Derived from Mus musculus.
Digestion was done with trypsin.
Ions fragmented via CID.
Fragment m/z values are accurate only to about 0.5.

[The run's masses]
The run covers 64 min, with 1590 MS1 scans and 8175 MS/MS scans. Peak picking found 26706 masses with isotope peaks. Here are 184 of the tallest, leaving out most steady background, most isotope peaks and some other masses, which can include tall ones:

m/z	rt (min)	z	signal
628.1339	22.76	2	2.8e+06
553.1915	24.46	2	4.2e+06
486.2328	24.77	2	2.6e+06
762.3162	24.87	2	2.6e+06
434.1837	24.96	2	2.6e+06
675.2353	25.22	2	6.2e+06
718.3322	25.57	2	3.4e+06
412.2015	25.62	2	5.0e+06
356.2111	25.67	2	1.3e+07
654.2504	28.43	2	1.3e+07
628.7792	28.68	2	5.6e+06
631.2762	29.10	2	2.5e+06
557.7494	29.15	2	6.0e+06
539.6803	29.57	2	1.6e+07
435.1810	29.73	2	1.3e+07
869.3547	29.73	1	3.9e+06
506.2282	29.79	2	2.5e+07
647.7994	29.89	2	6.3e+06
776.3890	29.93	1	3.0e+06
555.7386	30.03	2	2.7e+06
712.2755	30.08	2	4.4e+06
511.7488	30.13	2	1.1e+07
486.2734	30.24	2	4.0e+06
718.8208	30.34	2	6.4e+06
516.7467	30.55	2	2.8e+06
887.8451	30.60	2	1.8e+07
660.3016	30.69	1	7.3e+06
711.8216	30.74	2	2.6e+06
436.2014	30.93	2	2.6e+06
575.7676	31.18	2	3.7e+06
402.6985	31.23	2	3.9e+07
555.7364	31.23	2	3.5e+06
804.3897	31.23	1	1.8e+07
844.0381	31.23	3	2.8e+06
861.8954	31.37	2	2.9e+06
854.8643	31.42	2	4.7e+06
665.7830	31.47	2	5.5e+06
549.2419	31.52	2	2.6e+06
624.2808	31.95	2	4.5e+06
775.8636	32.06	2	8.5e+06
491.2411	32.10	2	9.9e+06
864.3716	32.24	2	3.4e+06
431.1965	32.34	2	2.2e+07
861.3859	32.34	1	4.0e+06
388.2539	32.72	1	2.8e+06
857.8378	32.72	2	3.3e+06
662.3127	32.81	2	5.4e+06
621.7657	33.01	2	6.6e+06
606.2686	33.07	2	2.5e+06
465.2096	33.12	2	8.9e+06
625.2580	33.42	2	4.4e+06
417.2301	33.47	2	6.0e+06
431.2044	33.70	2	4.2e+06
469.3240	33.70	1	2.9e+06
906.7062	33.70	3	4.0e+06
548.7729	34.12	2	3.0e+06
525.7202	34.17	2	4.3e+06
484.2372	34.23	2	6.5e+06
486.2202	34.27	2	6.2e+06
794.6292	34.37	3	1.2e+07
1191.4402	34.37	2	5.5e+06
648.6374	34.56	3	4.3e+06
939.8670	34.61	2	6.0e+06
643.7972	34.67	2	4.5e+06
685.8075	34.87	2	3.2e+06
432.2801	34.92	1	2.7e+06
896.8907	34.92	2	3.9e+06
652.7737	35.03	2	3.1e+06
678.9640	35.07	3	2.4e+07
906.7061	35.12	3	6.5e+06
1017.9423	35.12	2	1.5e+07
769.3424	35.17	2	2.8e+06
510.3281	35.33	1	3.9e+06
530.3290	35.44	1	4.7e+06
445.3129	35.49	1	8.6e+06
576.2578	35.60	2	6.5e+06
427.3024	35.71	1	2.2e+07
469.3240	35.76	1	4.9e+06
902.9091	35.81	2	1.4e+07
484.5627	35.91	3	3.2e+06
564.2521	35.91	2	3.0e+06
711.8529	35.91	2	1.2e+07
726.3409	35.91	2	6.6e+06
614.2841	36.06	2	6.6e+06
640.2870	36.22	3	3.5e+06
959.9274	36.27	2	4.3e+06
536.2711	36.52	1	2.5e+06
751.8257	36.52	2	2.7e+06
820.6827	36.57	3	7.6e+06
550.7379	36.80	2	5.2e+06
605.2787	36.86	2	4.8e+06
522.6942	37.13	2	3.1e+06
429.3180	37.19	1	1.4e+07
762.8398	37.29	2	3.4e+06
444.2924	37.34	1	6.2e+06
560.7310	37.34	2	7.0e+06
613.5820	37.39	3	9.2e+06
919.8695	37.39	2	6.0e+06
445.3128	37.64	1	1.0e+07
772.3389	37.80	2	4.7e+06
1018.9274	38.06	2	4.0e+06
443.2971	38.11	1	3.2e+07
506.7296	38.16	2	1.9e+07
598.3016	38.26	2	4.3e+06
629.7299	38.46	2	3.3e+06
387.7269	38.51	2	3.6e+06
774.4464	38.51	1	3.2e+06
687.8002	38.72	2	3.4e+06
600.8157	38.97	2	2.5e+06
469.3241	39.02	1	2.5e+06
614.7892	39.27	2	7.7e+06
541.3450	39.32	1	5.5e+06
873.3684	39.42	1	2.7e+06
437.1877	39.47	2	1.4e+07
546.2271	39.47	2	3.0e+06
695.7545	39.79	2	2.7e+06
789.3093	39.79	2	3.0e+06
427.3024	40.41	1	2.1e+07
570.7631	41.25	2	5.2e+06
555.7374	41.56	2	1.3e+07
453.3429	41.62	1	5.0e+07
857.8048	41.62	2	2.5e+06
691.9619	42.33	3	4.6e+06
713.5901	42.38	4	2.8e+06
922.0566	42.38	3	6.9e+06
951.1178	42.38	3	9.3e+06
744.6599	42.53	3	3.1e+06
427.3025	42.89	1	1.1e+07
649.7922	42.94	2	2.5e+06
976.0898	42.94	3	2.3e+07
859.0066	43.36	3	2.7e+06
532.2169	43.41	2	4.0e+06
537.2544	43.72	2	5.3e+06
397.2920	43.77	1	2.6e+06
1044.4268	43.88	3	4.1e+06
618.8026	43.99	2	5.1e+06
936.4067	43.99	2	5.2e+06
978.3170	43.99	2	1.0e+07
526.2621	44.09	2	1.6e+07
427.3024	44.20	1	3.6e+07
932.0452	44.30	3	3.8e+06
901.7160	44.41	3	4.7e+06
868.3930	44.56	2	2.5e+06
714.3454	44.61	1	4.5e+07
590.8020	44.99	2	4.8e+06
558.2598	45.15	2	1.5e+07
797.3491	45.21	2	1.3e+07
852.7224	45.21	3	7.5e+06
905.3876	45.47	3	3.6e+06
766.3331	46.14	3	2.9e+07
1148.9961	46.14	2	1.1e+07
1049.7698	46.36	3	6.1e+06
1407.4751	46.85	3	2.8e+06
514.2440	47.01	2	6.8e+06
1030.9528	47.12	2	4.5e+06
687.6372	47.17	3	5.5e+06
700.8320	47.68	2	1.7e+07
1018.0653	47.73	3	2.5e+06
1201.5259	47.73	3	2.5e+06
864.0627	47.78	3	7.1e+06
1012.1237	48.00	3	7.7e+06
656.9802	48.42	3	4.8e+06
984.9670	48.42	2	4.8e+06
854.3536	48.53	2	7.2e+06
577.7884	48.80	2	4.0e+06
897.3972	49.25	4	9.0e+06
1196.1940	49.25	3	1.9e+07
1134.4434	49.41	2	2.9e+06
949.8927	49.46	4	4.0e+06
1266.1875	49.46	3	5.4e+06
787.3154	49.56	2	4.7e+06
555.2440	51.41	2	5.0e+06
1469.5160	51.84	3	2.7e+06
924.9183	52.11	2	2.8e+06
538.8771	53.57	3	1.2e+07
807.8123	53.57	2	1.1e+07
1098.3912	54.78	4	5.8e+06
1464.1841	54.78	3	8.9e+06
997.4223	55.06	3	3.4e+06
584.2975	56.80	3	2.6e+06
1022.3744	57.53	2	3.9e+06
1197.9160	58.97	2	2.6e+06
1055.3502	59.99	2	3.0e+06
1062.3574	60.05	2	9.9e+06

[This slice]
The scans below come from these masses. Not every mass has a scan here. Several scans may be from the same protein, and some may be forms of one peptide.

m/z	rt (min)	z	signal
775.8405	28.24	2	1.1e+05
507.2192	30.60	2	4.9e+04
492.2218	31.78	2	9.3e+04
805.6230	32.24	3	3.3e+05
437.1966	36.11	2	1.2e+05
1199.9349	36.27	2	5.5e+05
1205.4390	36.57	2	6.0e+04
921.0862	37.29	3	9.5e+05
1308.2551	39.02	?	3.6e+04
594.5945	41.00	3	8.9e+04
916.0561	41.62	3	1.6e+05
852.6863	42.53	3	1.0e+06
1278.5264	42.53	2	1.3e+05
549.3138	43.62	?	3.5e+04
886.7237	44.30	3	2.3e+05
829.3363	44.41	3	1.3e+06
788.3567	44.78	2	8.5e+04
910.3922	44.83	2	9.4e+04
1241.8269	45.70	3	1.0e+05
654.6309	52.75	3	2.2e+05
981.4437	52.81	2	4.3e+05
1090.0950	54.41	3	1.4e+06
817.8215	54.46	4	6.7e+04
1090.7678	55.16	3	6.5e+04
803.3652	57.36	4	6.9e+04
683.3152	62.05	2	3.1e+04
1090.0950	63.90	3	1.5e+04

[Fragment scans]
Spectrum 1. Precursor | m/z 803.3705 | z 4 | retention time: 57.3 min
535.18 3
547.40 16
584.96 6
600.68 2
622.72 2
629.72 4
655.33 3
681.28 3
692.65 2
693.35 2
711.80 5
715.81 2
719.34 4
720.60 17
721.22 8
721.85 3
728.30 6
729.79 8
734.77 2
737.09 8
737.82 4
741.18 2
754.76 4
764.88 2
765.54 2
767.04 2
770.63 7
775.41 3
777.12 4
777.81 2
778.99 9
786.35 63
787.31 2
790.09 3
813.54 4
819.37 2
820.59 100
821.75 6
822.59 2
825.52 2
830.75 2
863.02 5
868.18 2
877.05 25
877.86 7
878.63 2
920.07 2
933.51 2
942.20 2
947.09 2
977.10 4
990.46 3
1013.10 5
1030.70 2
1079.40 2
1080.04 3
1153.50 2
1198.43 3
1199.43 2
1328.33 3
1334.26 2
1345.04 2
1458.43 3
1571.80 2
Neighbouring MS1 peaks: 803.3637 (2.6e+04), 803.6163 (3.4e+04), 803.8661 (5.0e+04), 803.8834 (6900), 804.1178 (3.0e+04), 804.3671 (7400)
Hits:
- EASS[Phospho]PGQGS[Phospho]PLSSLLPSASVPESMTVHELR, probability 0.55
- EAS[Phospho]SPGQGS[Phospho]PLSSLLPSASVPESMTVHELR, probability 0.15
- EAS[Phospho]S[Phospho]PGQGSPLSSLLPSASVPESMTVHELR, probability 0.15
- other, probability 0.15
Localization is not certain.
Source protein: Sorting nexin-29 (Snx29, Q9D3S3)
Ions assigned (top candidate):
mz,ion
1198.43,y10
728.30,y13²⁺
820.59,y15²⁺
547.40,y15³⁺
877.05,y16²⁺
933.51,y17²⁺
977.10,y18²⁺
737.09,b7
1458.43,b14
729.79,b14²⁺
786.35,b15²⁺
1328.33,b13-NH3
778.99,parent-H3PO4⁴⁺
1199.43,y10+i

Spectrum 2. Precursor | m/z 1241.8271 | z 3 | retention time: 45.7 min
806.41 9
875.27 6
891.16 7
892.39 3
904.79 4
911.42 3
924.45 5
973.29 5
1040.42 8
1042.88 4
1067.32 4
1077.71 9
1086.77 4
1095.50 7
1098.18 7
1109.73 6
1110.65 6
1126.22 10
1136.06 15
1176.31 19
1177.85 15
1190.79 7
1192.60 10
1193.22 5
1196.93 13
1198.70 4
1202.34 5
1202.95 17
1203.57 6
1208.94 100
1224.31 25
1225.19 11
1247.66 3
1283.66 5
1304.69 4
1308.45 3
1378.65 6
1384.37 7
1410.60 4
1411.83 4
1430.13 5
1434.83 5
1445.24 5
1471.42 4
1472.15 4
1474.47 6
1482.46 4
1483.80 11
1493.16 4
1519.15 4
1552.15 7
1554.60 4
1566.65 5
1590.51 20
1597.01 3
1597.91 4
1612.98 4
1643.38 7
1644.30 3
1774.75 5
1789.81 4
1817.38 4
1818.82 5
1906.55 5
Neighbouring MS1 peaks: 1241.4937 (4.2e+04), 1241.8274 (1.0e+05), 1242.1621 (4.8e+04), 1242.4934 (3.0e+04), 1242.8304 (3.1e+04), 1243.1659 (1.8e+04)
Hits:
- TTDPDRAPS[Phospho]SS[Phospho]PGVDYVSSGDSTGMSSDWYGPQR via the M+1 peak, probability 0.25
- TTDPDRAPSS[Phospho]S[Phospho]PGVDYVSSGDSTGMSSDWYGPQR via the M+1 peak, probability 0.20
- TT[Phospho]DPDRAPSSS[Phospho]PGVDYVSSGDSTGMSSDWYGPQR via the M+1 peak, probability 0.10
- T[Phospho]TDPDRAPSSS[Phospho]PGVDYVSSGDSTGMSSDWYGPQR via the M+1 peak, probability 0.05
- other, probability 0.40
Localization is not certain.
Source protein: Sperm microtubule inner protein 2 (Spmip2, A0A0G2JEB7), if the peptide is right
Ions assigned (top candidate):
mz,ion
806.41,y6
1095.50,y9
1384.37,y12
1471.42,y13
1176.31,y22²⁺
1224.31,y23²⁺
1483.80,y27²⁺
1519.15,y28²⁺
1597.01,y29²⁺
1136.06,y31³⁺
1126.22,b21²⁺
1552.15,b29²⁺
1774.75,b33²⁺
1077.71,b21-H3PO4²⁺
1612.98,b31-H3PO4²⁺
1040.42,y19²⁺ or b19²⁺
1208.94,parent-H3PO4³⁺

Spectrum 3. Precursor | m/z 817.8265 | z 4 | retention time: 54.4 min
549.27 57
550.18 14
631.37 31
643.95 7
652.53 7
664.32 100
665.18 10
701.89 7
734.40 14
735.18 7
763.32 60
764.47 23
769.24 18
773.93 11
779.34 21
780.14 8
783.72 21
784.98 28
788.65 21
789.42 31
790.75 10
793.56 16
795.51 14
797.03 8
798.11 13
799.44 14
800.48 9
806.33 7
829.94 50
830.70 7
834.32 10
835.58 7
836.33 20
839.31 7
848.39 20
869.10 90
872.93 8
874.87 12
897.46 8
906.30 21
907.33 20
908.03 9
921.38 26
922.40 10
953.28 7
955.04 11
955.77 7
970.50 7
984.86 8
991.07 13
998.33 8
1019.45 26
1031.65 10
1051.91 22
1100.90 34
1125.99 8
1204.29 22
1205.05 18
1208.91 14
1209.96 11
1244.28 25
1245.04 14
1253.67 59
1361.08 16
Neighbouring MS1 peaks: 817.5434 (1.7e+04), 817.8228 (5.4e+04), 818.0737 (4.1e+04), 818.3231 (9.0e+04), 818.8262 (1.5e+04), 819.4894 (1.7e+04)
Hits:
- SAVHYDEDS[Phospho]GS[Phospho]EEETLQYFSAVDPNYR, probability 0.20
- S[Phospho]AVHYDEDS[Phospho]GSEEETLQYFSAVDPNYR, probability 0.20
- S[Phospho]AVHYDEDSGS[Phospho]EEETLQYFSAVDPNYR, probability 0.20
- SAVHY[Phospho]DEDS[Phospho]GSEEETLQYFSAVDPNYR, probability 0.10
- other, probability 0.30
Localization is not certain.
Source protein: Autophagy-related protein 2 homolog B (Atg2b, Q80XK6), if the peptide is right
Ions assigned (top candidate):
mz,ion
549.27,y4
664.32,y5
763.32,y6
834.32,y7
921.38,y8
783.72,b13²⁺
848.39,b14²⁺
955.77,b16²⁺
1019.45,b17²⁺
1100.90,b18²⁺
1253.67,b21²⁺
799.44,b14-H3PO4²⁺
839.31,b14-H2O²⁺
906.30,b16-H3PO4²⁺
970.50,b17-H3PO4²⁺
1051.91,b18-H3PO4²⁺
1208.91,b20-H2O²⁺
793.56,parent-H3PO4⁴⁺
550.18,y4+i
665.18,y5+i
764.47,y6+i
922.40,y8+i

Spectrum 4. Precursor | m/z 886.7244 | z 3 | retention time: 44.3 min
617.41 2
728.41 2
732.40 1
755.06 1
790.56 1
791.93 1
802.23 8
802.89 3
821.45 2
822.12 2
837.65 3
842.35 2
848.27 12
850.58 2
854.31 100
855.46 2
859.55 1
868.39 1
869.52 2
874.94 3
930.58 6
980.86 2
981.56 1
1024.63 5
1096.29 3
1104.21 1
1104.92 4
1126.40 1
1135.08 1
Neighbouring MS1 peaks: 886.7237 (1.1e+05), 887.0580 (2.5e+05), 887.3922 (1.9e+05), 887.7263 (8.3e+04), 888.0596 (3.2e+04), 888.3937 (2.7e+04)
Hits:
- SS[Phospho]PVC[Carbamidomethyl]STAPVETEPKLS[Phospho]PSWNPK, probability 0.60
- S[Phospho]SPVC[Carbamidomethyl]STAPVETEPKLS[Phospho]PSWNPK, probability 0.20
- other, probability 0.20
Localization is not certain.
Source protein: Autophagy-related protein 2 homolog B (Atg2b, Q80XK6), if the peptide is right
Ions assigned (top candidate):
mz,ion
617.41,y10²⁺
930.58,y16²⁺
1024.63,y18²⁺
802.23,y21³⁺
854.31,parent-H3PO4³⁺

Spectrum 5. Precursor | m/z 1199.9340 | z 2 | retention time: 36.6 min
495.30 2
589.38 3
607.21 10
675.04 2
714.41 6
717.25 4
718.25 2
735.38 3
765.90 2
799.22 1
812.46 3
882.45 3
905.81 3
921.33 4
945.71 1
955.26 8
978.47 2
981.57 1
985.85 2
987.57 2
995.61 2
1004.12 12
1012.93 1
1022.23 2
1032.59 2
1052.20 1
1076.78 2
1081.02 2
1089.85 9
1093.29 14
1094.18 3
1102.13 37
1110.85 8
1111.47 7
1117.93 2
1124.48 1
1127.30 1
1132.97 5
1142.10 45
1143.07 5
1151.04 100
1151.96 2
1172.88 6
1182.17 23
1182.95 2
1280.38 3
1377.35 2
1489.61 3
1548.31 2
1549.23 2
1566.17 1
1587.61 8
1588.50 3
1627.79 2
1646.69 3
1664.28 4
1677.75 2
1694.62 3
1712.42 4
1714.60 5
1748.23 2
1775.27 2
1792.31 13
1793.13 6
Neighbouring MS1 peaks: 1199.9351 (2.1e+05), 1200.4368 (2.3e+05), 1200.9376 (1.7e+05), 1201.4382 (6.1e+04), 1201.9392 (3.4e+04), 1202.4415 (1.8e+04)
Hits:
- YGGDS[Phospho]DHPS[Phospho]DGETSVQPMMTK, probability 0.80
- YGGDS[Phospho]DHPSDGET[Phospho]SVQPMMTK, probability 0.15
Localization is not certain.
Source protein: Microprocessor complex subunit DGCR8 (Dgcr8, Q9EQM6)
Ions assigned (top candidate):
mz,ion
607.21,y5
735.38,y6
921.33,y8
1587.61,y14
1004.12,y17²⁺
1089.85,y19²⁺
1377.35,b12
1664.28,b15
1792.31,b16
717.25,y6-H2O
1489.61,y14-H3PO4
1093.29,b10-H3PO4
1694.62,b16-H3PO4
1151.04,parent-H3PO4²⁺
1094.18,b10-H3PO4+i
1588.50,y14+i
1793.13,b16+i

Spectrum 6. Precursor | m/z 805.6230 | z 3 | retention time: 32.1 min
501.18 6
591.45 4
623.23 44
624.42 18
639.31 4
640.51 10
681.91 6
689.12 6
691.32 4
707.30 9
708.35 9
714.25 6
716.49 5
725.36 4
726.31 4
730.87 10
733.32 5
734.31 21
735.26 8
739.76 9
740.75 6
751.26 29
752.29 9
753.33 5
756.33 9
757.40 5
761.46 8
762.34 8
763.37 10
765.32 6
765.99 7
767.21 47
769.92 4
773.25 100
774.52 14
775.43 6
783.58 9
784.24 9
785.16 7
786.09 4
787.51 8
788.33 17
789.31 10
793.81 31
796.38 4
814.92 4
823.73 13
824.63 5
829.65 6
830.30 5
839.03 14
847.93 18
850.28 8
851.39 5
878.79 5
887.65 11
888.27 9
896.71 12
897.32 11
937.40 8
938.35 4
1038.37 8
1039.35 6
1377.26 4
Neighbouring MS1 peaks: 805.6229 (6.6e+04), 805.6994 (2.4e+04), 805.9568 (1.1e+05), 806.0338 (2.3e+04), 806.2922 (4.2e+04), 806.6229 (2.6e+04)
Hits:
- YGGDS[Phospho]DHPS[Phospho]DGETSVQPMM[Oxidation]TK, probability 0.75
- Y[Phospho]GGDS[Phospho]DHPSDGETSVQPMM[Oxidation]TK, probability 0.05
- Y[Phospho]GGDS[Phospho]DHPSDGETSVQPM[Oxidation]MTK, probability 0.05
Localization is not certain.
Source protein: Microprocessor complex subunit DGCR8 (Dgcr8, Q9EQM6)
Ions assigned (top candidate):
mz,ion
623.23,y5
751.26,y6
850.28,y7
937.40,y8
1038.37,y9
1377.26,b12
689.12,b12²⁺
739.76,b13²⁺
733.32,y6-H2O
714.25,b7-H3PO4
640.51,b12-H3PO4²⁺
730.87,b13-H2O²⁺
823.73,b15-H2O²⁺
847.93,b16-H3PO4²⁺
734.31,b14-H3PO4²⁺ or y6-NH3
783.58,b14²⁺ or b15-H3PO4²⁺
793.81,y14-NH3²⁺ or y14-H2O²⁺
896.71,b16²⁺ or b17-H3PO4²⁺
773.25,parent-H3PO4³⁺
624.42,y5+i
752.29,y6+i
851.39,y7+i
938.35,y8+i
1039.35,y9+i

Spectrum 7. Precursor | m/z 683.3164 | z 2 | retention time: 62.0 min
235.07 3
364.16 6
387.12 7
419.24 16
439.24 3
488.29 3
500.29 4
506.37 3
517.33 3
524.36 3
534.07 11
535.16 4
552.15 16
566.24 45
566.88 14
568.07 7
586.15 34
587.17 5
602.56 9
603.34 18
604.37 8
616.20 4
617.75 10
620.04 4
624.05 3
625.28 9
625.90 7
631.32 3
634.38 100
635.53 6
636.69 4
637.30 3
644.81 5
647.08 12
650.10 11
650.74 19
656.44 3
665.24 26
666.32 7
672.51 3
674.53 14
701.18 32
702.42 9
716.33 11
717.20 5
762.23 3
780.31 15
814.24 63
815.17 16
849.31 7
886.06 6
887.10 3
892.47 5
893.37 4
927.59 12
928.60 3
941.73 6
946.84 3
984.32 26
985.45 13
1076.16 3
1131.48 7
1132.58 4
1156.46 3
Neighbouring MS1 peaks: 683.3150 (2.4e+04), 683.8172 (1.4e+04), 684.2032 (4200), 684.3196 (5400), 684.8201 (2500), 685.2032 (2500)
Hits:
- FSFGLLDS[Phospho]PFR, probability 0.99
Source protein: Structural maintenance of chromosomes flexible hinge domain-containing protein 1 (Smchd1, Q6P5D8)
Ions assigned:
mz,ion
419.24,y3
586.15,y4
701.18,y5
814.24,y6
984.32,y8
1131.48,y9
566.24,y9²⁺
235.07,b2
439.24,b4
552.15,b5
665.24,b6
780.31,b7
488.29,y4-H3PO4
603.34,y5-H3PO4
716.33,y6-H3PO4
517.33,y9-H3PO4²⁺
364.16,b3-H2O
762.23,b7-H2O
849.31,b8-H3PO4
637.30,a6
634.38,parent-H3PO4²⁺
674.53,parent-H2O²⁺
587.17,y4+i
604.37,y5-H3PO4+i
666.32,b6+i
717.20,y6-H3PO4+i
815.17,y6+i
985.45,y8+i
1132.58,y9+i

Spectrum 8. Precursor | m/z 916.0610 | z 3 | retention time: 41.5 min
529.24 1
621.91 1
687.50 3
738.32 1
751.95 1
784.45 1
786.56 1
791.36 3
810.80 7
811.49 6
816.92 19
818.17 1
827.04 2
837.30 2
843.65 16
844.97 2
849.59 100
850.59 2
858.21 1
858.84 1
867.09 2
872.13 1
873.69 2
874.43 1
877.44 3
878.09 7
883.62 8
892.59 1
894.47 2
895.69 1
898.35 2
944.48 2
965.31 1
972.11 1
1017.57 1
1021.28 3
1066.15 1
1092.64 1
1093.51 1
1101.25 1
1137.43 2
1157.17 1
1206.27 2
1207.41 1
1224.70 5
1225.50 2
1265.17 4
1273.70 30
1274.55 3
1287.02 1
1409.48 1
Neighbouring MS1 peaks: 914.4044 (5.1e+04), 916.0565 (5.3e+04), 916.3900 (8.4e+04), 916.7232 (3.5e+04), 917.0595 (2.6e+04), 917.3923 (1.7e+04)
Hits:
- TVPC[Carbamidomethyl]SS[Phospho]PREAGDS[Phospho]PNSASVEAALQR, probability 0.70
- TVPC[Carbamidomethyl]S[Phospho]SPREAGDS[Phospho]PNSASVEAALQR, probability 0.10
- TVPC[Carbamidomethyl]SS[Phospho]PREAGDSPNS[Phospho]ASVEAALQR, probability 0.05
- other, probability 0.15
Localization is not certain.
Source protein: Integrator complex assembly factor BRAT1 (Brat1, Q8C3R1)
Ions assigned (top candidate):
mz,ion
687.50,y6
944.48,y9
1273.70,y23²⁺
843.65,y23-H2O³⁺
816.92,y23-H3PO4³⁺ or y22³⁺
849.59,y23³⁺ or b15-H2O²⁺
883.62,parent-H3PO4³⁺

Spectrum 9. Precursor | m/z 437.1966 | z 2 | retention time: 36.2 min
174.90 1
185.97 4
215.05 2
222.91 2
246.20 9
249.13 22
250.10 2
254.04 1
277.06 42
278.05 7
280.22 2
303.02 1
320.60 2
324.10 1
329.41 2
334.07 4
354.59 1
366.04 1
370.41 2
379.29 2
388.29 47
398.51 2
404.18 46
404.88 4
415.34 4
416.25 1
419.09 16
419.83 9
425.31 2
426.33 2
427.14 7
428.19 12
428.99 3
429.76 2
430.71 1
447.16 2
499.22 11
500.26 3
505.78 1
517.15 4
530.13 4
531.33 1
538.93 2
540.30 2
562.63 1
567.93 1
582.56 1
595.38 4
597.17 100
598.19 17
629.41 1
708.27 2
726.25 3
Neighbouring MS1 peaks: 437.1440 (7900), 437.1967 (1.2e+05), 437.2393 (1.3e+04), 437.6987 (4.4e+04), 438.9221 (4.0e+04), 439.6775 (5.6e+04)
Hits:
- FEGLT[Phospho]AR, probability 0.99
Source protein: Serine/threonine-protein kinase 38 (Stk38, Q91VJ4)
Ions assigned:
mz,ion
246.20,y2
427.14,y3
597.17,y5
726.25,y6
277.06,b2
334.07,b3
447.16,b4
499.22,y5-H3PO4
708.27,y6-H2O
530.13,b5-H3PO4
249.13,a2
419.09,a4
388.29,parent-H3PO4²⁺
428.19,parent-H2O²⁺
500.26,y5-H3PO4+i
598.19,y5+i

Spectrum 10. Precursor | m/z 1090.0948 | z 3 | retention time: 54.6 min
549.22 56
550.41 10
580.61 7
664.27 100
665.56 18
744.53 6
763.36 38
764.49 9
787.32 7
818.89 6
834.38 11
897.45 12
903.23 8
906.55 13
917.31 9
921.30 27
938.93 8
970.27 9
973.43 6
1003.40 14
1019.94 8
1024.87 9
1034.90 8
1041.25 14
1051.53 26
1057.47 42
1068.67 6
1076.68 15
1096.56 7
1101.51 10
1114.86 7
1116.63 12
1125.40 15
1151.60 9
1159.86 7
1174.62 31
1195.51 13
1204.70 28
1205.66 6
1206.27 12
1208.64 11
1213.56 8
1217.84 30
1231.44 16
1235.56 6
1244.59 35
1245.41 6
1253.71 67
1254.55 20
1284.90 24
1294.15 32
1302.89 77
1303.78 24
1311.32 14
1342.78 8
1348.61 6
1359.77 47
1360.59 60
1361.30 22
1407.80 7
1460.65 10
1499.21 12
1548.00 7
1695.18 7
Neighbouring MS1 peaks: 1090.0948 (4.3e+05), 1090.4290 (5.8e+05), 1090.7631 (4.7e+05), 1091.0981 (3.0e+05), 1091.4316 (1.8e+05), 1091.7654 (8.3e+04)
Hits:
- SAVHYDEDS[Phospho]GS[Phospho]EEETLQYFSAVDPNYR, probability 0.35
- S[Phospho]AVHYDEDS[Phospho]GSEEETLQYFSAVDPNYR, probability 0.20
- S[Phospho]AVHYDEDSGS[Phospho]EEETLQYFSAVDPNYR, probability 0.20
- S[Phospho]AVHY[Phospho]DEDSGSEEETLQYFSAVDPNYR, probability 0.05
- other, probability 0.20
Localization is not certain.
Source protein: Autophagy-related protein 2 homolog B (Atg2b, Q80XK6), if the peptide is right
Ions assigned (top candidate):
mz,ion
549.22,y4
664.27,y5
763.36,y6
834.38,y7
921.30,y8
1068.67,y9
1231.44,y10
1359.77,y11
787.32,y13²⁺
917.31,b8
1174.62,b19²⁺
1217.84,b20²⁺
1253.71,b21²⁺
1302.89,b22²⁺
1360.59,b23²⁺
1548.00,b26²⁺
1051.53,y9-NH3
1213.56,y10-H2O
906.55,b16-H3PO4²⁺
970.27,b17-H3PO4²⁺
1125.40,b19-H3PO4²⁺
1204.70,b21-H3PO4²⁺
1244.59,b21-H2O²⁺
1294.15,b22-H2O²⁺
1057.47,parent-H3PO4³⁺
550.41,y4+i
764.49,y6+i

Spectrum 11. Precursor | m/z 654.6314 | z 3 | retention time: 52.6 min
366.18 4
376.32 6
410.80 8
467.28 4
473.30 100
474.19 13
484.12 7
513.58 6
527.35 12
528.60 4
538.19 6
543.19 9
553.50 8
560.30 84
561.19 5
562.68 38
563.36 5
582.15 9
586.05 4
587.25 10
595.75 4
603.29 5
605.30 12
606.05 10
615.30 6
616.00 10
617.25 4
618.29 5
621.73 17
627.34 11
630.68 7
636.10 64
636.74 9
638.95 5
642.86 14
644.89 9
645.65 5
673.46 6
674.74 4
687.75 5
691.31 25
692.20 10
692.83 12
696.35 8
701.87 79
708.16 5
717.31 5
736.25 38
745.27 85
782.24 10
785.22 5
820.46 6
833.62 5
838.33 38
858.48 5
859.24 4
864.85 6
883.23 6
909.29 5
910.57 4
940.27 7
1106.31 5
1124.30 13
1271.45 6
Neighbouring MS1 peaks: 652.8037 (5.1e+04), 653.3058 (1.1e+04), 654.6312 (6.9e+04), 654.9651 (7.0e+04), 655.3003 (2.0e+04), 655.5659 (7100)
Hits:
- S[Phospho]QSQASLTGLAFMSPSNR, probability 0.60
- SQS[Phospho]QASLTGLAFMSPSNR, probability 0.25
- SQSQAS[Phospho]LTGLAFMSPSNR, probability 0.10
Localization is not certain.
Source protein: Cingulin (Cgn, P59242)
Ions assigned (top candidate):
mz,ion
473.30,y4
560.30,y5
691.31,y6
838.33,y7
909.29,y8
582.15,b5
782.24,b7
883.23,b8
940.27,b9
527.35,b10²⁺
562.68,b11²⁺
1271.45,b12
636.10,b12²⁺
701.87,b13²⁺
745.27,b14²⁺
543.19,y5-NH3
484.12,b5-H3PO4
587.25,b12-H3PO4²⁺
627.34,b12-H2O²⁺
692.83,b13-H2O²⁺
696.35,b14-H3PO4²⁺
736.25,b14-H2O²⁺
474.19,y4+i
561.19,y5+i
692.20,y6+i

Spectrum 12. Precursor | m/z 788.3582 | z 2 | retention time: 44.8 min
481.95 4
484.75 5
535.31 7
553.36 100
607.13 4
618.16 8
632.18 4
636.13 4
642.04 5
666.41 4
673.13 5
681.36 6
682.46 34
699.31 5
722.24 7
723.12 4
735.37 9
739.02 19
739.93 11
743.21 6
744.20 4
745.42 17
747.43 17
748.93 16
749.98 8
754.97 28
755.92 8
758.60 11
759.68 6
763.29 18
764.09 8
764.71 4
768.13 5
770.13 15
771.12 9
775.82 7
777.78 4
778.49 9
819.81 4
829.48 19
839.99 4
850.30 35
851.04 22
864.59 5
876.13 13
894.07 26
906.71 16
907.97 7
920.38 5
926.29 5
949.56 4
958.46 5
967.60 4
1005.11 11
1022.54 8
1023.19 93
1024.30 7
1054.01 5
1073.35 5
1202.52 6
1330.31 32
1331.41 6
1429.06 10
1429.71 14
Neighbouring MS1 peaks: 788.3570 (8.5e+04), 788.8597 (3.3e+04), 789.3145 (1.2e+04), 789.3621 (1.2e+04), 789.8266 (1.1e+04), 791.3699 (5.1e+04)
Hits:
- DEEEDEFEPPIVK, probability 0.99
Source protein: Nucleolin (Ncl, P09405)
Ions assigned:
mz,ion
553.36,y5
682.46,y6
829.48,y7
958.46,y8
1202.52,y10
666.41,y11²⁺
618.16,b5
747.43,b6
894.07,b7
1023.19,b8
1330.31,b11
1429.71,b12
535.31,y5-H2O
1024.30,b8+i
1331.41,b11+i

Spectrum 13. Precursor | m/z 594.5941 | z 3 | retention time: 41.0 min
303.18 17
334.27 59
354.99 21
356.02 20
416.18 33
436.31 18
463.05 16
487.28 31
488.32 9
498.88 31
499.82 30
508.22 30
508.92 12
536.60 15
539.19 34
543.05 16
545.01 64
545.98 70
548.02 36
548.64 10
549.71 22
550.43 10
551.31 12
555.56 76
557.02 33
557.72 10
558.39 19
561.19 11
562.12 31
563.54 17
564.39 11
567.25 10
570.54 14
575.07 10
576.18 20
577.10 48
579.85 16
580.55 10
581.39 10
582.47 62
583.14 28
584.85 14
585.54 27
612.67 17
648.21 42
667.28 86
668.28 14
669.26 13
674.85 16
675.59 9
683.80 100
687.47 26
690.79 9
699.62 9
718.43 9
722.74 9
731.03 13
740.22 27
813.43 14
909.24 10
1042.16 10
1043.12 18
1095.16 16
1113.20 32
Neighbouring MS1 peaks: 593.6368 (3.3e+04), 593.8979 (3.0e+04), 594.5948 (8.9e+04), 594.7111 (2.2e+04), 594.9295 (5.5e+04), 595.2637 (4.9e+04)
Hits:
- EAGDS[Phospho]PNSASVEAALQR, probability 0.65
- EAGDSPNS[Phospho]ASVEAALQR, probability 0.30
Localization is not certain.
Source protein: Integrator complex assembly factor BRAT1 (Brat1, Q8C3R1)
Ions assigned (top candidate):
mz,ion
303.18,y2
416.18,y3
487.28,y4
558.39,y5
687.47,y6
909.24,b9
498.88,b10²⁺
548.02,b11²⁺
612.67,b12²⁺
648.21,b13²⁺
683.80,b14²⁺
674.85,b14-H2O²⁺
539.19,b6-H3PO4 or b11-H2O²⁺
740.22,b15²⁺ or b8-H3PO4
562.12,parent-H3PO4³⁺
488.32,y4+i

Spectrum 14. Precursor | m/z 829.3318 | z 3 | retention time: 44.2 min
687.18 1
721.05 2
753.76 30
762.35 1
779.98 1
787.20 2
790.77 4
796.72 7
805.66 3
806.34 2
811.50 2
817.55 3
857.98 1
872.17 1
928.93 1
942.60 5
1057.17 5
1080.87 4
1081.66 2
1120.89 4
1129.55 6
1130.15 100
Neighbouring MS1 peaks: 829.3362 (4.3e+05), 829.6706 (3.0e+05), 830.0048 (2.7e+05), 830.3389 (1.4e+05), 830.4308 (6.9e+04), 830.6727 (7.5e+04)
Hits:
- NLPSSMFVSSDDAS[Phospho]RS[Phospho]PASGEGK, probability 0.35
- NLPSSMFVSSDDASRS[Phospho]PAS[Phospho]GEGK, probability 0.30
- NLPSSMFVSSDDAS[Phospho]RSPAS[Phospho]GEGK, probability 0.10
- other, probability 0.25
Localization is not certain.
Source protein: Lariat debranching enzyme (Dbr1, Q923B1), if the peptide is right
Ions assigned (top candidate):
mz,ion
805.66,y15²⁺
1130.15,y21²⁺
753.76,y21³⁺
1080.87,y21-H3PO4²⁺
1120.89,y21-H2O²⁺

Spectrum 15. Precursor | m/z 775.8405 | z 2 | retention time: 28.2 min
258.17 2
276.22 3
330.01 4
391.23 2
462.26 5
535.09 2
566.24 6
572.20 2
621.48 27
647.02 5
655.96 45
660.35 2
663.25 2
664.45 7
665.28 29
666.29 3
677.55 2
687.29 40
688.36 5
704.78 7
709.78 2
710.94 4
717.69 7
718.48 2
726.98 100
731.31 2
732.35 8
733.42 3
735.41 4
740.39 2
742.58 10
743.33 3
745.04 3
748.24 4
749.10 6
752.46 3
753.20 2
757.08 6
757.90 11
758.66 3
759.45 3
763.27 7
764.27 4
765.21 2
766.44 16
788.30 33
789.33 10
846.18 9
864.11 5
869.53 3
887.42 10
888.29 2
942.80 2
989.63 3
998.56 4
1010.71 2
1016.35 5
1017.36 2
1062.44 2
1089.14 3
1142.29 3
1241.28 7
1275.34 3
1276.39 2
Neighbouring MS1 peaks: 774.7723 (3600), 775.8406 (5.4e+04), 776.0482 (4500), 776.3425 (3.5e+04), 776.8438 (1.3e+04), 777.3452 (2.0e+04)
Hits:
- AAS[Phospho]PQEVTPQADEK, probability 0.99
Source protein: Histone-lysine N-methyltransferase, H3 lysine-36 specific (Nsd1, O88491)
Ions assigned:
mz,ion
276.22,y2
391.23,y3
462.26,y4
687.29,y6
788.30,y7
887.42,y8
1016.35,y9
621.48,y11²⁺
704.78,y12²⁺
535.09,b5
763.27,b7
258.17,y2-H2O
572.20,y5-H2O
869.53,y8-H2O
998.56,y9-H2O
655.96,y12-H3PO4²⁺
566.24,b6-H3PO4
665.28,b7-H3PO4
766.44,b8-H3PO4
846.18,b8-H2O
1062.44,b11-H3PO4
726.98,parent-H3PO4²⁺
666.29,b7-H3PO4+i
688.36,y6+i
764.27,b7+i
789.33,y7+i
888.29,y8+i
1017.36,y9+i

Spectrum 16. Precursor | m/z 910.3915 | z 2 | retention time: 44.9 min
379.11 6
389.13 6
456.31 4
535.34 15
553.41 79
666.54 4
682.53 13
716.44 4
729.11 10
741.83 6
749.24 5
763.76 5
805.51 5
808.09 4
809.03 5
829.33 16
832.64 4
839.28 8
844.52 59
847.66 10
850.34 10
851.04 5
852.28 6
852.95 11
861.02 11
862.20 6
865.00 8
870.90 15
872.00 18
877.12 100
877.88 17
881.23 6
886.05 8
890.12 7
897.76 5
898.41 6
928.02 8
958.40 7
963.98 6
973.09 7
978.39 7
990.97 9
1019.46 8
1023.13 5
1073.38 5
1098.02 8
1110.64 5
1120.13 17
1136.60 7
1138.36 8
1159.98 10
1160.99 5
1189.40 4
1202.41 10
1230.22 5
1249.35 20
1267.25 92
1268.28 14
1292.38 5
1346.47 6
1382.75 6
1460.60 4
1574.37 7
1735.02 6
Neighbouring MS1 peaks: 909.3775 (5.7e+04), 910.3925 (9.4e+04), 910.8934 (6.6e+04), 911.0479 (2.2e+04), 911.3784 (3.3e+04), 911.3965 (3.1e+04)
Compared with scan 12, the neutral mass is about 244.07 Da heavier. Recurring here: scan 12's y5, y6, y7, y8 and y10. Moved by the same mass: that scan's b7 to 1138.36 (b9 here), b8 to 1267.25 (b10 here), b11 to 1574.37 (b13 here).
Hits:
- EDDEEEDEFEPPIVK, probability 0.99
Source protein: Nucleolin (Ncl, P09405)
Ions assigned:
mz,ion
456.31,y4
553.41,y5
682.53,y6
829.33,y7
958.40,y8
1073.38,y9
1202.41,y10
1460.60,y12
990.97,b8
1138.36,b9
1267.25,b10
1574.37,b13
535.34,y5-H2O
729.11,b6-H2O
973.09,b8-H2O
1120.13,b9-H2O
1249.35,b10-H2O
1346.47,b11-H2O
1268.28,b10+i

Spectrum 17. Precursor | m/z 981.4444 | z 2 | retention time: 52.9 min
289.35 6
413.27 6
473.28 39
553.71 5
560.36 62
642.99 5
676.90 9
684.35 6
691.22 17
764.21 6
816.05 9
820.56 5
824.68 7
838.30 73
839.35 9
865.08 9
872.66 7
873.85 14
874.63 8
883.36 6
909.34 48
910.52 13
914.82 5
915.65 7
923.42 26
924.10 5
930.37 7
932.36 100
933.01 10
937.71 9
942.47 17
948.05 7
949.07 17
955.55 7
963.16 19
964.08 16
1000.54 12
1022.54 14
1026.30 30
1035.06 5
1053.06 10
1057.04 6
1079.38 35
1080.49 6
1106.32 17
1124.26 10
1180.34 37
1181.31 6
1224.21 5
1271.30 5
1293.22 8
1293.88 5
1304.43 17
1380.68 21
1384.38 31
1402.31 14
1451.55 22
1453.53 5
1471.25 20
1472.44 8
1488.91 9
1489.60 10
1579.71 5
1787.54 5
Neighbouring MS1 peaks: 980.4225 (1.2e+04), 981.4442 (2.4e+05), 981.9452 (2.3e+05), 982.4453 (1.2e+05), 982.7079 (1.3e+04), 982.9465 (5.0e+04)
Hits:
- SQS[Phospho]QASLTGLAFMSPSNR, probability 0.90
- S[Phospho]QSQASLTGLAFMSPSNR, probability 0.05
Localization is not certain.
Source protein: Cingulin (Cgn, P59242)
Ions assigned (top candidate):
mz,ion
473.28,y4
560.36,y5
691.22,y6
838.30,y7
909.34,y8
1022.54,y9
1079.38,y10
1180.34,y11
1380.68,y13
1451.55,y14
1579.71,y15
873.85,y16²⁺
937.71,y17²⁺
883.36,b8
1124.26,b11
1271.30,b12
1402.31,b13
1489.60,b14
1787.54,b17
413.27,b4-H3PO4
684.35,b7-H3PO4
764.21,b7-H2O
923.42,b9-NH3
955.55,b10-H3PO4
1026.30,b11-H3PO4
1106.32,b11-H2O
1304.43,b13-H3PO4
1384.38,b13-H2O
865.08,b8-H2O or y16-H2O²⁺
932.36,parent-H3PO4²⁺
839.35,y7+i
910.52,y8+i
1080.49,y10+i
1181.31,y11+i

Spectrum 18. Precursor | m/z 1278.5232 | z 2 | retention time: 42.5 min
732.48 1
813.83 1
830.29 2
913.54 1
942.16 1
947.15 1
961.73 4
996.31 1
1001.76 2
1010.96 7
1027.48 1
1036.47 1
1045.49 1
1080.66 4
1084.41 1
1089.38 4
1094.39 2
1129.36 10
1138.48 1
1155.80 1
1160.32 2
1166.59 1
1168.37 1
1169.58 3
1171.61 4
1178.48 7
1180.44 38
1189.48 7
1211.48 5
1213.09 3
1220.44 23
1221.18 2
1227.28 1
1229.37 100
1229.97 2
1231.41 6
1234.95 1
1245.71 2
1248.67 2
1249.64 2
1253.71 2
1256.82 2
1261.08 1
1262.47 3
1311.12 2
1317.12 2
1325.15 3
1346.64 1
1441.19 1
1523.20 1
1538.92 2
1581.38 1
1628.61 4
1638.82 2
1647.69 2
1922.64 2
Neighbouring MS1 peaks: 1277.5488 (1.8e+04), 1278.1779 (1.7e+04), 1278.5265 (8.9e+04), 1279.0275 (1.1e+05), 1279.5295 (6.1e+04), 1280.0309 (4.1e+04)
Hits:
- ISPAS[Phospho]PAGS[Phospho]PNADFAAHEESLGDR, probability 0.90
Source protein: Endosome-associated-trafficking regulator 1 (Entr1, A2AIW0)
Ions assigned:
mz,ion
1231.41,y11
1628.61,y15
1010.96,y19²⁺
1094.39,y20²⁺
1178.48,y22²⁺
1325.15,b13
1922.64,y19-H3PO4
961.73,y19-H3PO4²⁺
1129.36,y22-H3PO4²⁺
1169.58,y22-H2O²⁺
830.29,b9-H3PO4
1227.28,b13-H3PO4
1229.37,parent-H3PO4²⁺

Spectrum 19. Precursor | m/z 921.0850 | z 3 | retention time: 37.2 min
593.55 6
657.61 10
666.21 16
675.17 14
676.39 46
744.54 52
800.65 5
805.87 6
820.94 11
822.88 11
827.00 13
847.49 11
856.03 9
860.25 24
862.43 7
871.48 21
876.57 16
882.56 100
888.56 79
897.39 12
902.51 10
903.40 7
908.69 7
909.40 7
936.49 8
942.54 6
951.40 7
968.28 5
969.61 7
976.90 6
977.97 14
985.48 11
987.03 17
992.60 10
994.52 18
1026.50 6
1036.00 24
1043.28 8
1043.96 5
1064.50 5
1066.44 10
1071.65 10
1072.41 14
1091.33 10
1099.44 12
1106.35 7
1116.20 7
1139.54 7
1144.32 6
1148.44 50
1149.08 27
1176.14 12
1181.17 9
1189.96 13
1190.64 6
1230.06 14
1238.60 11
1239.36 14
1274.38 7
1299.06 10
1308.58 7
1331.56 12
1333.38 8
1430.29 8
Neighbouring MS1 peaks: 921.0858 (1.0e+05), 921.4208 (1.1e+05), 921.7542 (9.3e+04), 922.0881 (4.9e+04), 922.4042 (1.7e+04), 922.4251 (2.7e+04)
Hits:
- ANVT[Phospho]PQSS[Phospho]SELRPTTTAALGSGQEAK, probability 0.45
- ANVT[Phospho]PQSSS[Phospho]ELRPTTTAALGSGQEAK, probability 0.25
- ANVT[Phospho]PQS[Phospho]SSELRPTTTAALGSGQEAK, probability 0.25
Localization is not certain.
Source protein: 1-phosphatidylinositol 4,5-bisphosphate phosphodiesterase (Plcb4, Q91UZ1)
Ions assigned (top candidate):
mz,ion
676.39,y7
860.25,y9
1331.56,y14
666.21,y14²⁺
744.54,y15²⁺
992.60,y19²⁺
1036.00,y20²⁺
1148.44,y22²⁺
1274.38,b11
1430.29,b12
951.40,b17²⁺
1043.28,b19²⁺
1072.41,b20²⁺
1139.54,y22-H2O²⁺
1189.96,y23-H3PO4²⁺
1230.06,y23-H2O²⁺
805.87,b14-H2O²⁺
902.51,b17-H3PO4²⁺
977.97,b18-H2O²⁺
994.52,b19-H3PO4²⁺
1066.44,b21-H3PO4²⁺
1106.35,b21-H2O²⁺
1299.06,b25-H2O²⁺
987.03,b18²⁺ or y20-H3PO4²⁺
1239.36,y23²⁺ or y24-H3PO4²⁺
888.56,parent-H3PO4³⁺

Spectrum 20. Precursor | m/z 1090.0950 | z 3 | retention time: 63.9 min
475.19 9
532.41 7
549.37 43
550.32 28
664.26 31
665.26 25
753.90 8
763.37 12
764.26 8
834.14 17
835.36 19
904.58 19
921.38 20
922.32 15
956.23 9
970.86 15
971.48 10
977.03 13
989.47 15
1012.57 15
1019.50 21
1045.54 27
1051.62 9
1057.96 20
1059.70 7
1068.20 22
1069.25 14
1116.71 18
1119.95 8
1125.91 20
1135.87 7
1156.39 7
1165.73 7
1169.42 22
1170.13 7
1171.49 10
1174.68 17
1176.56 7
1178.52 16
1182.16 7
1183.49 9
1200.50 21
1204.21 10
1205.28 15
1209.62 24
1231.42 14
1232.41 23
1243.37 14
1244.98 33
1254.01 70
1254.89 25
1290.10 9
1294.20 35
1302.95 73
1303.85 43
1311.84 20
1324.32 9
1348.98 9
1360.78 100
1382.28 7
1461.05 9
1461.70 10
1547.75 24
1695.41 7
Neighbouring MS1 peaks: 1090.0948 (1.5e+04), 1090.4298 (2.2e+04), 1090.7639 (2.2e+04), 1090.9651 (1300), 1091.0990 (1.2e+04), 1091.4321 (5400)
Hits:
- S[Phospho]AVHYDEDSGSEEET[Phospho]LQYFSAVDPNYR, probability 0.20
- S[Phospho]AVHYDEDS[Phospho]GSEEETLQYFSAVDPNYR, probability 0.20
- S[Phospho]AVHYDEDSGS[Phospho]EEETLQYFSAVDPNYR, probability 0.20
- SAVHYDEDS[Phospho]GSEEET[Phospho]LQYFSAVDPNYR, probability 0.10
- other, probability 0.30
Localization is not certain.
Source protein: Autophagy-related protein 2 homolog B (Atg2b, Q80XK6), if the peptide is right
Ions assigned (top candidate):
mz,ion
549.37,y4
664.26,y5
763.37,y6
834.14,y7
921.38,y8
1231.42,y10
956.23,y15²⁺
475.19,b4
1019.50,b17²⁺
1174.68,b19²⁺
1302.95,b22²⁺
1360.78,b23²⁺
1547.75,b26²⁺
1294.20,b22-H2O²⁺
1311.84,b23-H3PO4²⁺
922.32,y8+i

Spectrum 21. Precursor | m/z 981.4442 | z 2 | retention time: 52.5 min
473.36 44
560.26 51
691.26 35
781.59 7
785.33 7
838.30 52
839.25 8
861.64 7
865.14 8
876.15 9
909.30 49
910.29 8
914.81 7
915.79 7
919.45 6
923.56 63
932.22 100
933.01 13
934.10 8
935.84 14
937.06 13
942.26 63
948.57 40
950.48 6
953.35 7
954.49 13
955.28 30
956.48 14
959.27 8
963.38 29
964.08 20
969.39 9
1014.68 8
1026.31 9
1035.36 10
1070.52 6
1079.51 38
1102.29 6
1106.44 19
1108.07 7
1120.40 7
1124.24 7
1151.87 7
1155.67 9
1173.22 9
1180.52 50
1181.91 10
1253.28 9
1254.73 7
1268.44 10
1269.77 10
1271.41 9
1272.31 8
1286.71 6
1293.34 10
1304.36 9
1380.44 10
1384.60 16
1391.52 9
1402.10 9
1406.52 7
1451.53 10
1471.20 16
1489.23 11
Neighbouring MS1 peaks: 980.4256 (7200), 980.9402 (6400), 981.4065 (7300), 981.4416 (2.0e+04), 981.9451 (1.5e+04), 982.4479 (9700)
Same precursor as scan 17 and at about the same time. A modification may sit on another residue here, which would move the fragments between the two sites. The peaks in common include that scan's y4, y5, y6, y7, y8, y10, y11 and y14.
Hits:
- S[Phospho]QSQASLTGLAFMSPSNR, probability 0.65
- SQS[Phospho]QASLTGLAFMSPSNR, probability 0.20
- SQSQAS[Phospho]LTGLAFMSPSNR, probability 0.10
Localization is not certain.
Source protein: Cingulin (Cgn, P59242)
Ions assigned (top candidate):
mz,ion
473.36,y4
560.26,y5
691.26,y6
838.30,y7
909.30,y8
1079.51,y10
1180.52,y11
1451.53,y14
1271.41,b12
785.33,b8-H3PO4
1035.36,b10-H2O
1106.44,b11-H2O
1384.60,b13-H2O
1391.52,b14-H3PO4
932.22,parent-H3PO4²⁺
839.25,y7+i
910.29,y8+i
1272.31,b12+i

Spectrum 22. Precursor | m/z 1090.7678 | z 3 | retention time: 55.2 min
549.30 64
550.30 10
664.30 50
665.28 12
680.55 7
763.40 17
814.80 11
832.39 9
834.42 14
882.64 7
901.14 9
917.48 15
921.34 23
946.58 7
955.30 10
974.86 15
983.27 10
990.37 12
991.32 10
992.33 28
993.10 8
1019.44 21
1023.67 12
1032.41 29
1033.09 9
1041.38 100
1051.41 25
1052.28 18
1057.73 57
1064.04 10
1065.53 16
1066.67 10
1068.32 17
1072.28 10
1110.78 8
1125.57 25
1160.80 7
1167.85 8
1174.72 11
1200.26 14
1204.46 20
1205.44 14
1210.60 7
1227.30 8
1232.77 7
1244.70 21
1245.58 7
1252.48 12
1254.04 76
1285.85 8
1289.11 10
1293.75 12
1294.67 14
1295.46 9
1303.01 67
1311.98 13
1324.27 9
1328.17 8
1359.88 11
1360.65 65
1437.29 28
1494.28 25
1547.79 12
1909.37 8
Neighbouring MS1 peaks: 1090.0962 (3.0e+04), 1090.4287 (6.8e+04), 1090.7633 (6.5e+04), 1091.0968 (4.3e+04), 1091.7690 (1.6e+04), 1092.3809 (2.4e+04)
Hits:
- SAVHYDEDS[Phospho]GS[Phospho]EEETLQYFSAVDPNYR via the M+2 peak, probability 0.25
- S[Phospho]AVHYDEDS[Phospho]GSEEETLQYFSAVDPNYR via the M+2 peak, probability 0.20
- S[Phospho]AVHYDEDSGS[Phospho]EEETLQYFSAVDPNYR via the M+2 peak, probability 0.15
- SAVHYDEDS[Phospho]GSEEET[Phospho]LQYFSAVDPNYR via the M+2 peak, probability 0.10
- other, probability 0.30
Localization is not certain.
Source protein: Autophagy-related protein 2 homolog B (Atg2b, Q80XK6), if the peptide is right
Ions assigned (top candidate):
mz,ion
549.30,y4
664.30,y5
763.40,y6
834.42,y7
921.34,y8
1068.32,y9
680.55,y11²⁺
917.48,b8
1437.29,b12
955.30,b16²⁺
1019.44,b17²⁺
1174.72,b19²⁺
1303.01,b22²⁺
1360.65,b23²⁺
1547.79,b26²⁺
1051.41,y9-NH3
1210.60,b11-H3PO4
946.58,b16-H2O²⁺
1125.57,b19-H3PO4²⁺
1204.46,b21-H3PO4²⁺
1244.70,b21-H2O²⁺
1311.98,b23-H3PO4²⁺
1057.73,parent-H3PO4³⁺
550.30,y4+i
665.28,y5+i
1052.28,y9-NH3+i

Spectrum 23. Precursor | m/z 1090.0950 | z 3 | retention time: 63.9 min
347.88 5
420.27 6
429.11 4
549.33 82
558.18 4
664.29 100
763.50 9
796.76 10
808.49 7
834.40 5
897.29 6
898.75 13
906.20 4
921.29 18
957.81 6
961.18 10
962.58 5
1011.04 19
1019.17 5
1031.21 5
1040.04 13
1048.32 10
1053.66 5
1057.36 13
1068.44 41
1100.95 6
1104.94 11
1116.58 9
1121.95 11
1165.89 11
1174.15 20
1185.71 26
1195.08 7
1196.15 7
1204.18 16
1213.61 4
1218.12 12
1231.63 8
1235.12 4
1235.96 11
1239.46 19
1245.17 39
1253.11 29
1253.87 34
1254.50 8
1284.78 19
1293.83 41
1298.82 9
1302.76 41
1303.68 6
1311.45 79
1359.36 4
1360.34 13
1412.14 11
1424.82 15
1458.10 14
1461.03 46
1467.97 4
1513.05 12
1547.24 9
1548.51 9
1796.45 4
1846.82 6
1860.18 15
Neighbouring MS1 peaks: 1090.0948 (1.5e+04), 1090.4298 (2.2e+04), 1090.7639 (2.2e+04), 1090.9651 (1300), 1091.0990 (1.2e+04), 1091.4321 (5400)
Hits:
- SAVHYDEDS[Phospho]GS[Phospho]EEETLQYFSAVDPNYR, probability 0.25
- S[Phospho]AVHYDEDSGS[Phospho]EEETLQYFSAVDPNYR, probability 0.20
- S[Phospho]AVHYDEDS[Phospho]GSEEETLQYFSAVDPNYR, probability 0.20
- SAVHYDEDS[Phospho]GSEEET[Phospho]LQYFSAVDPNYR, probability 0.05
- other, probability 0.30
Localization is not certain.
Source protein: Autophagy-related protein 2 homolog B (Atg2b, Q80XK6), if the peptide is right
Ions assigned (top candidate):
mz,ion
549.33,y4
664.29,y5
763.50,y6
834.40,y7
921.29,y8
1068.44,y9
1231.63,y10
1298.82,y21²⁺
558.18,b5
1796.45,b15
898.75,b15²⁺
1019.17,b17²⁺
1100.95,b18²⁺
1174.15,b19²⁺
1218.12,b20²⁺
1302.76,b22²⁺
1213.61,y10-H2O
1548.51,b13-H2O
906.20,b16-H3PO4²⁺
1293.83,b22-H2O²⁺
1311.45,b23-H3PO4²⁺
1165.89,b19-NH3²⁺ or b19-H2O²⁺
1253.87,b21²⁺ or b22-H3PO4²⁺
1360.34,b24-H3PO4²⁺ or b23²⁺
1057.36,parent-H3PO4³⁺

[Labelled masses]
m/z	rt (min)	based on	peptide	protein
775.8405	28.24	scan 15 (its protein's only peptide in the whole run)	AAS[Phospho]PQEVTPQADEK	Nsd1 (rests on one peptide)
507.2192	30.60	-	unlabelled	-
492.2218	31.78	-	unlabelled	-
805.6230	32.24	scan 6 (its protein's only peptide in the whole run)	YGGDS[Phospho]DHPS[Phospho]DGETSVQPMM[Oxidation]TK (site uncertain)	Dgcr8 (rests on one peptide)
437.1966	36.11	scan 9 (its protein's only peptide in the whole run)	FEGLT[Phospho]AR	Stk38 (rests on one peptide)
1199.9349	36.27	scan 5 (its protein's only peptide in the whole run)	YGGDS[Phospho]DHPS[Phospho]DGETSVQPMMTK (site uncertain)	Dgcr8 (rests on one peptide)
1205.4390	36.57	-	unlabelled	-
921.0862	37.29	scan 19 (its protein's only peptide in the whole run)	ANVT[Phospho]PQSS[Phospho]SELRPTTTAALGSGQEAK (site uncertain)	Plcb4 (rests on one peptide)
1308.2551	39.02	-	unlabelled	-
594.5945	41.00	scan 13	EAGDS[Phospho]PNSASVEAALQR (site uncertain)	Brat1
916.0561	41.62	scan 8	TVPC[Carbamidomethyl]SS[Phospho]PREAGDS[Phospho]PNSASVEAALQR (site uncertain)	Brat1
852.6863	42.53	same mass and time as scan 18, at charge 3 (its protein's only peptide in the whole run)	ISPAS[Phospho]PAGS[Phospho]PNADFAAHEESLGDR	Entr1 (rests on one peptide)
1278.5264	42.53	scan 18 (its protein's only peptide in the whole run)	ISPAS[Phospho]PAGS[Phospho]PNADFAAHEESLGDR	Entr1 (rests on one peptide)
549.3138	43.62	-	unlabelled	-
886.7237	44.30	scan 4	SS[Phospho]PVC[Carbamidomethyl]STAPVETEPKLS[Phospho]PSWNPK (uncertain)	Atg2b, if the peptide is right
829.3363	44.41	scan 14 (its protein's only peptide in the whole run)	NLPSSMFVSSDDAS[Phospho]RS[Phospho]PASGEGK (only a guess)	Dbr1, if the peptide is right (rests on one peptide)
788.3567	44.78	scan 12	DEEEDEFEPPIVK	Ncl
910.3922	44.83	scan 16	EDDEEEDEFEPPIVK	Ncl
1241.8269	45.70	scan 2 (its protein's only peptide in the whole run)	TTDPDRAPS[Phospho]SS[Phospho]PGVDYVSSGDSTGMSSDWYGPQR via the M+1 peak (only a guess)	Spmip2, if the peptide is right (rests on one peptide)
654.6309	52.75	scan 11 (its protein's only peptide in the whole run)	S[Phospho]QSQASLTGLAFMSPSNR (site uncertain)	Cgn (rests on one peptide)
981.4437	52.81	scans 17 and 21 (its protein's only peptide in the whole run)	SQS[Phospho]QASLTGLAFMSPSNR (site uncertain)	Cgn (rests on one peptide)
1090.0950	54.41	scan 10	SAVHYDEDS[Phospho]GS[Phospho]EEETLQYFSAVDPNYR (only a guess)	Atg2b, if the peptide is right
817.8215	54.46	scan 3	SAVHYDEDS[Phospho]GS[Phospho]EEETLQYFSAVDPNYR (only a guess)	Atg2b, if the peptide is right
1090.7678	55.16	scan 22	SAVHYDEDS[Phospho]GS[Phospho]EEETLQYFSAVDPNYR via the M+2 peak (only a guess)	Atg2b, if the peptide is right
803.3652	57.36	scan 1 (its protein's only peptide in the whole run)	EASS[Phospho]PGQGS[Phospho]PLSSLLPSASVPESMTVHELR (site uncertain)	Snx29 (rests on one peptide)
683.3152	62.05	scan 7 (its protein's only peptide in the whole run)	FSFGLLDS[Phospho]PFR	Smchd1 (rests on one peptide)
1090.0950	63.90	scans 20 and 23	SAVHYDEDS[Phospho]GS[Phospho]EEETLQYFSAVDPNYR (only a guess)	Atg2b, if the peptide is right

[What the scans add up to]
- Scans 8 and 13: 2 peptides of Integrator complex assembly factor BRAT1 (Brat1, Q8C3R1). These scans cover residues 731-755 of its 822 residues.
- Scans 12 and 16: 2 peptides of Nucleolin (Ncl, P09405). These scans cover residues 161-175 of its 707 residues.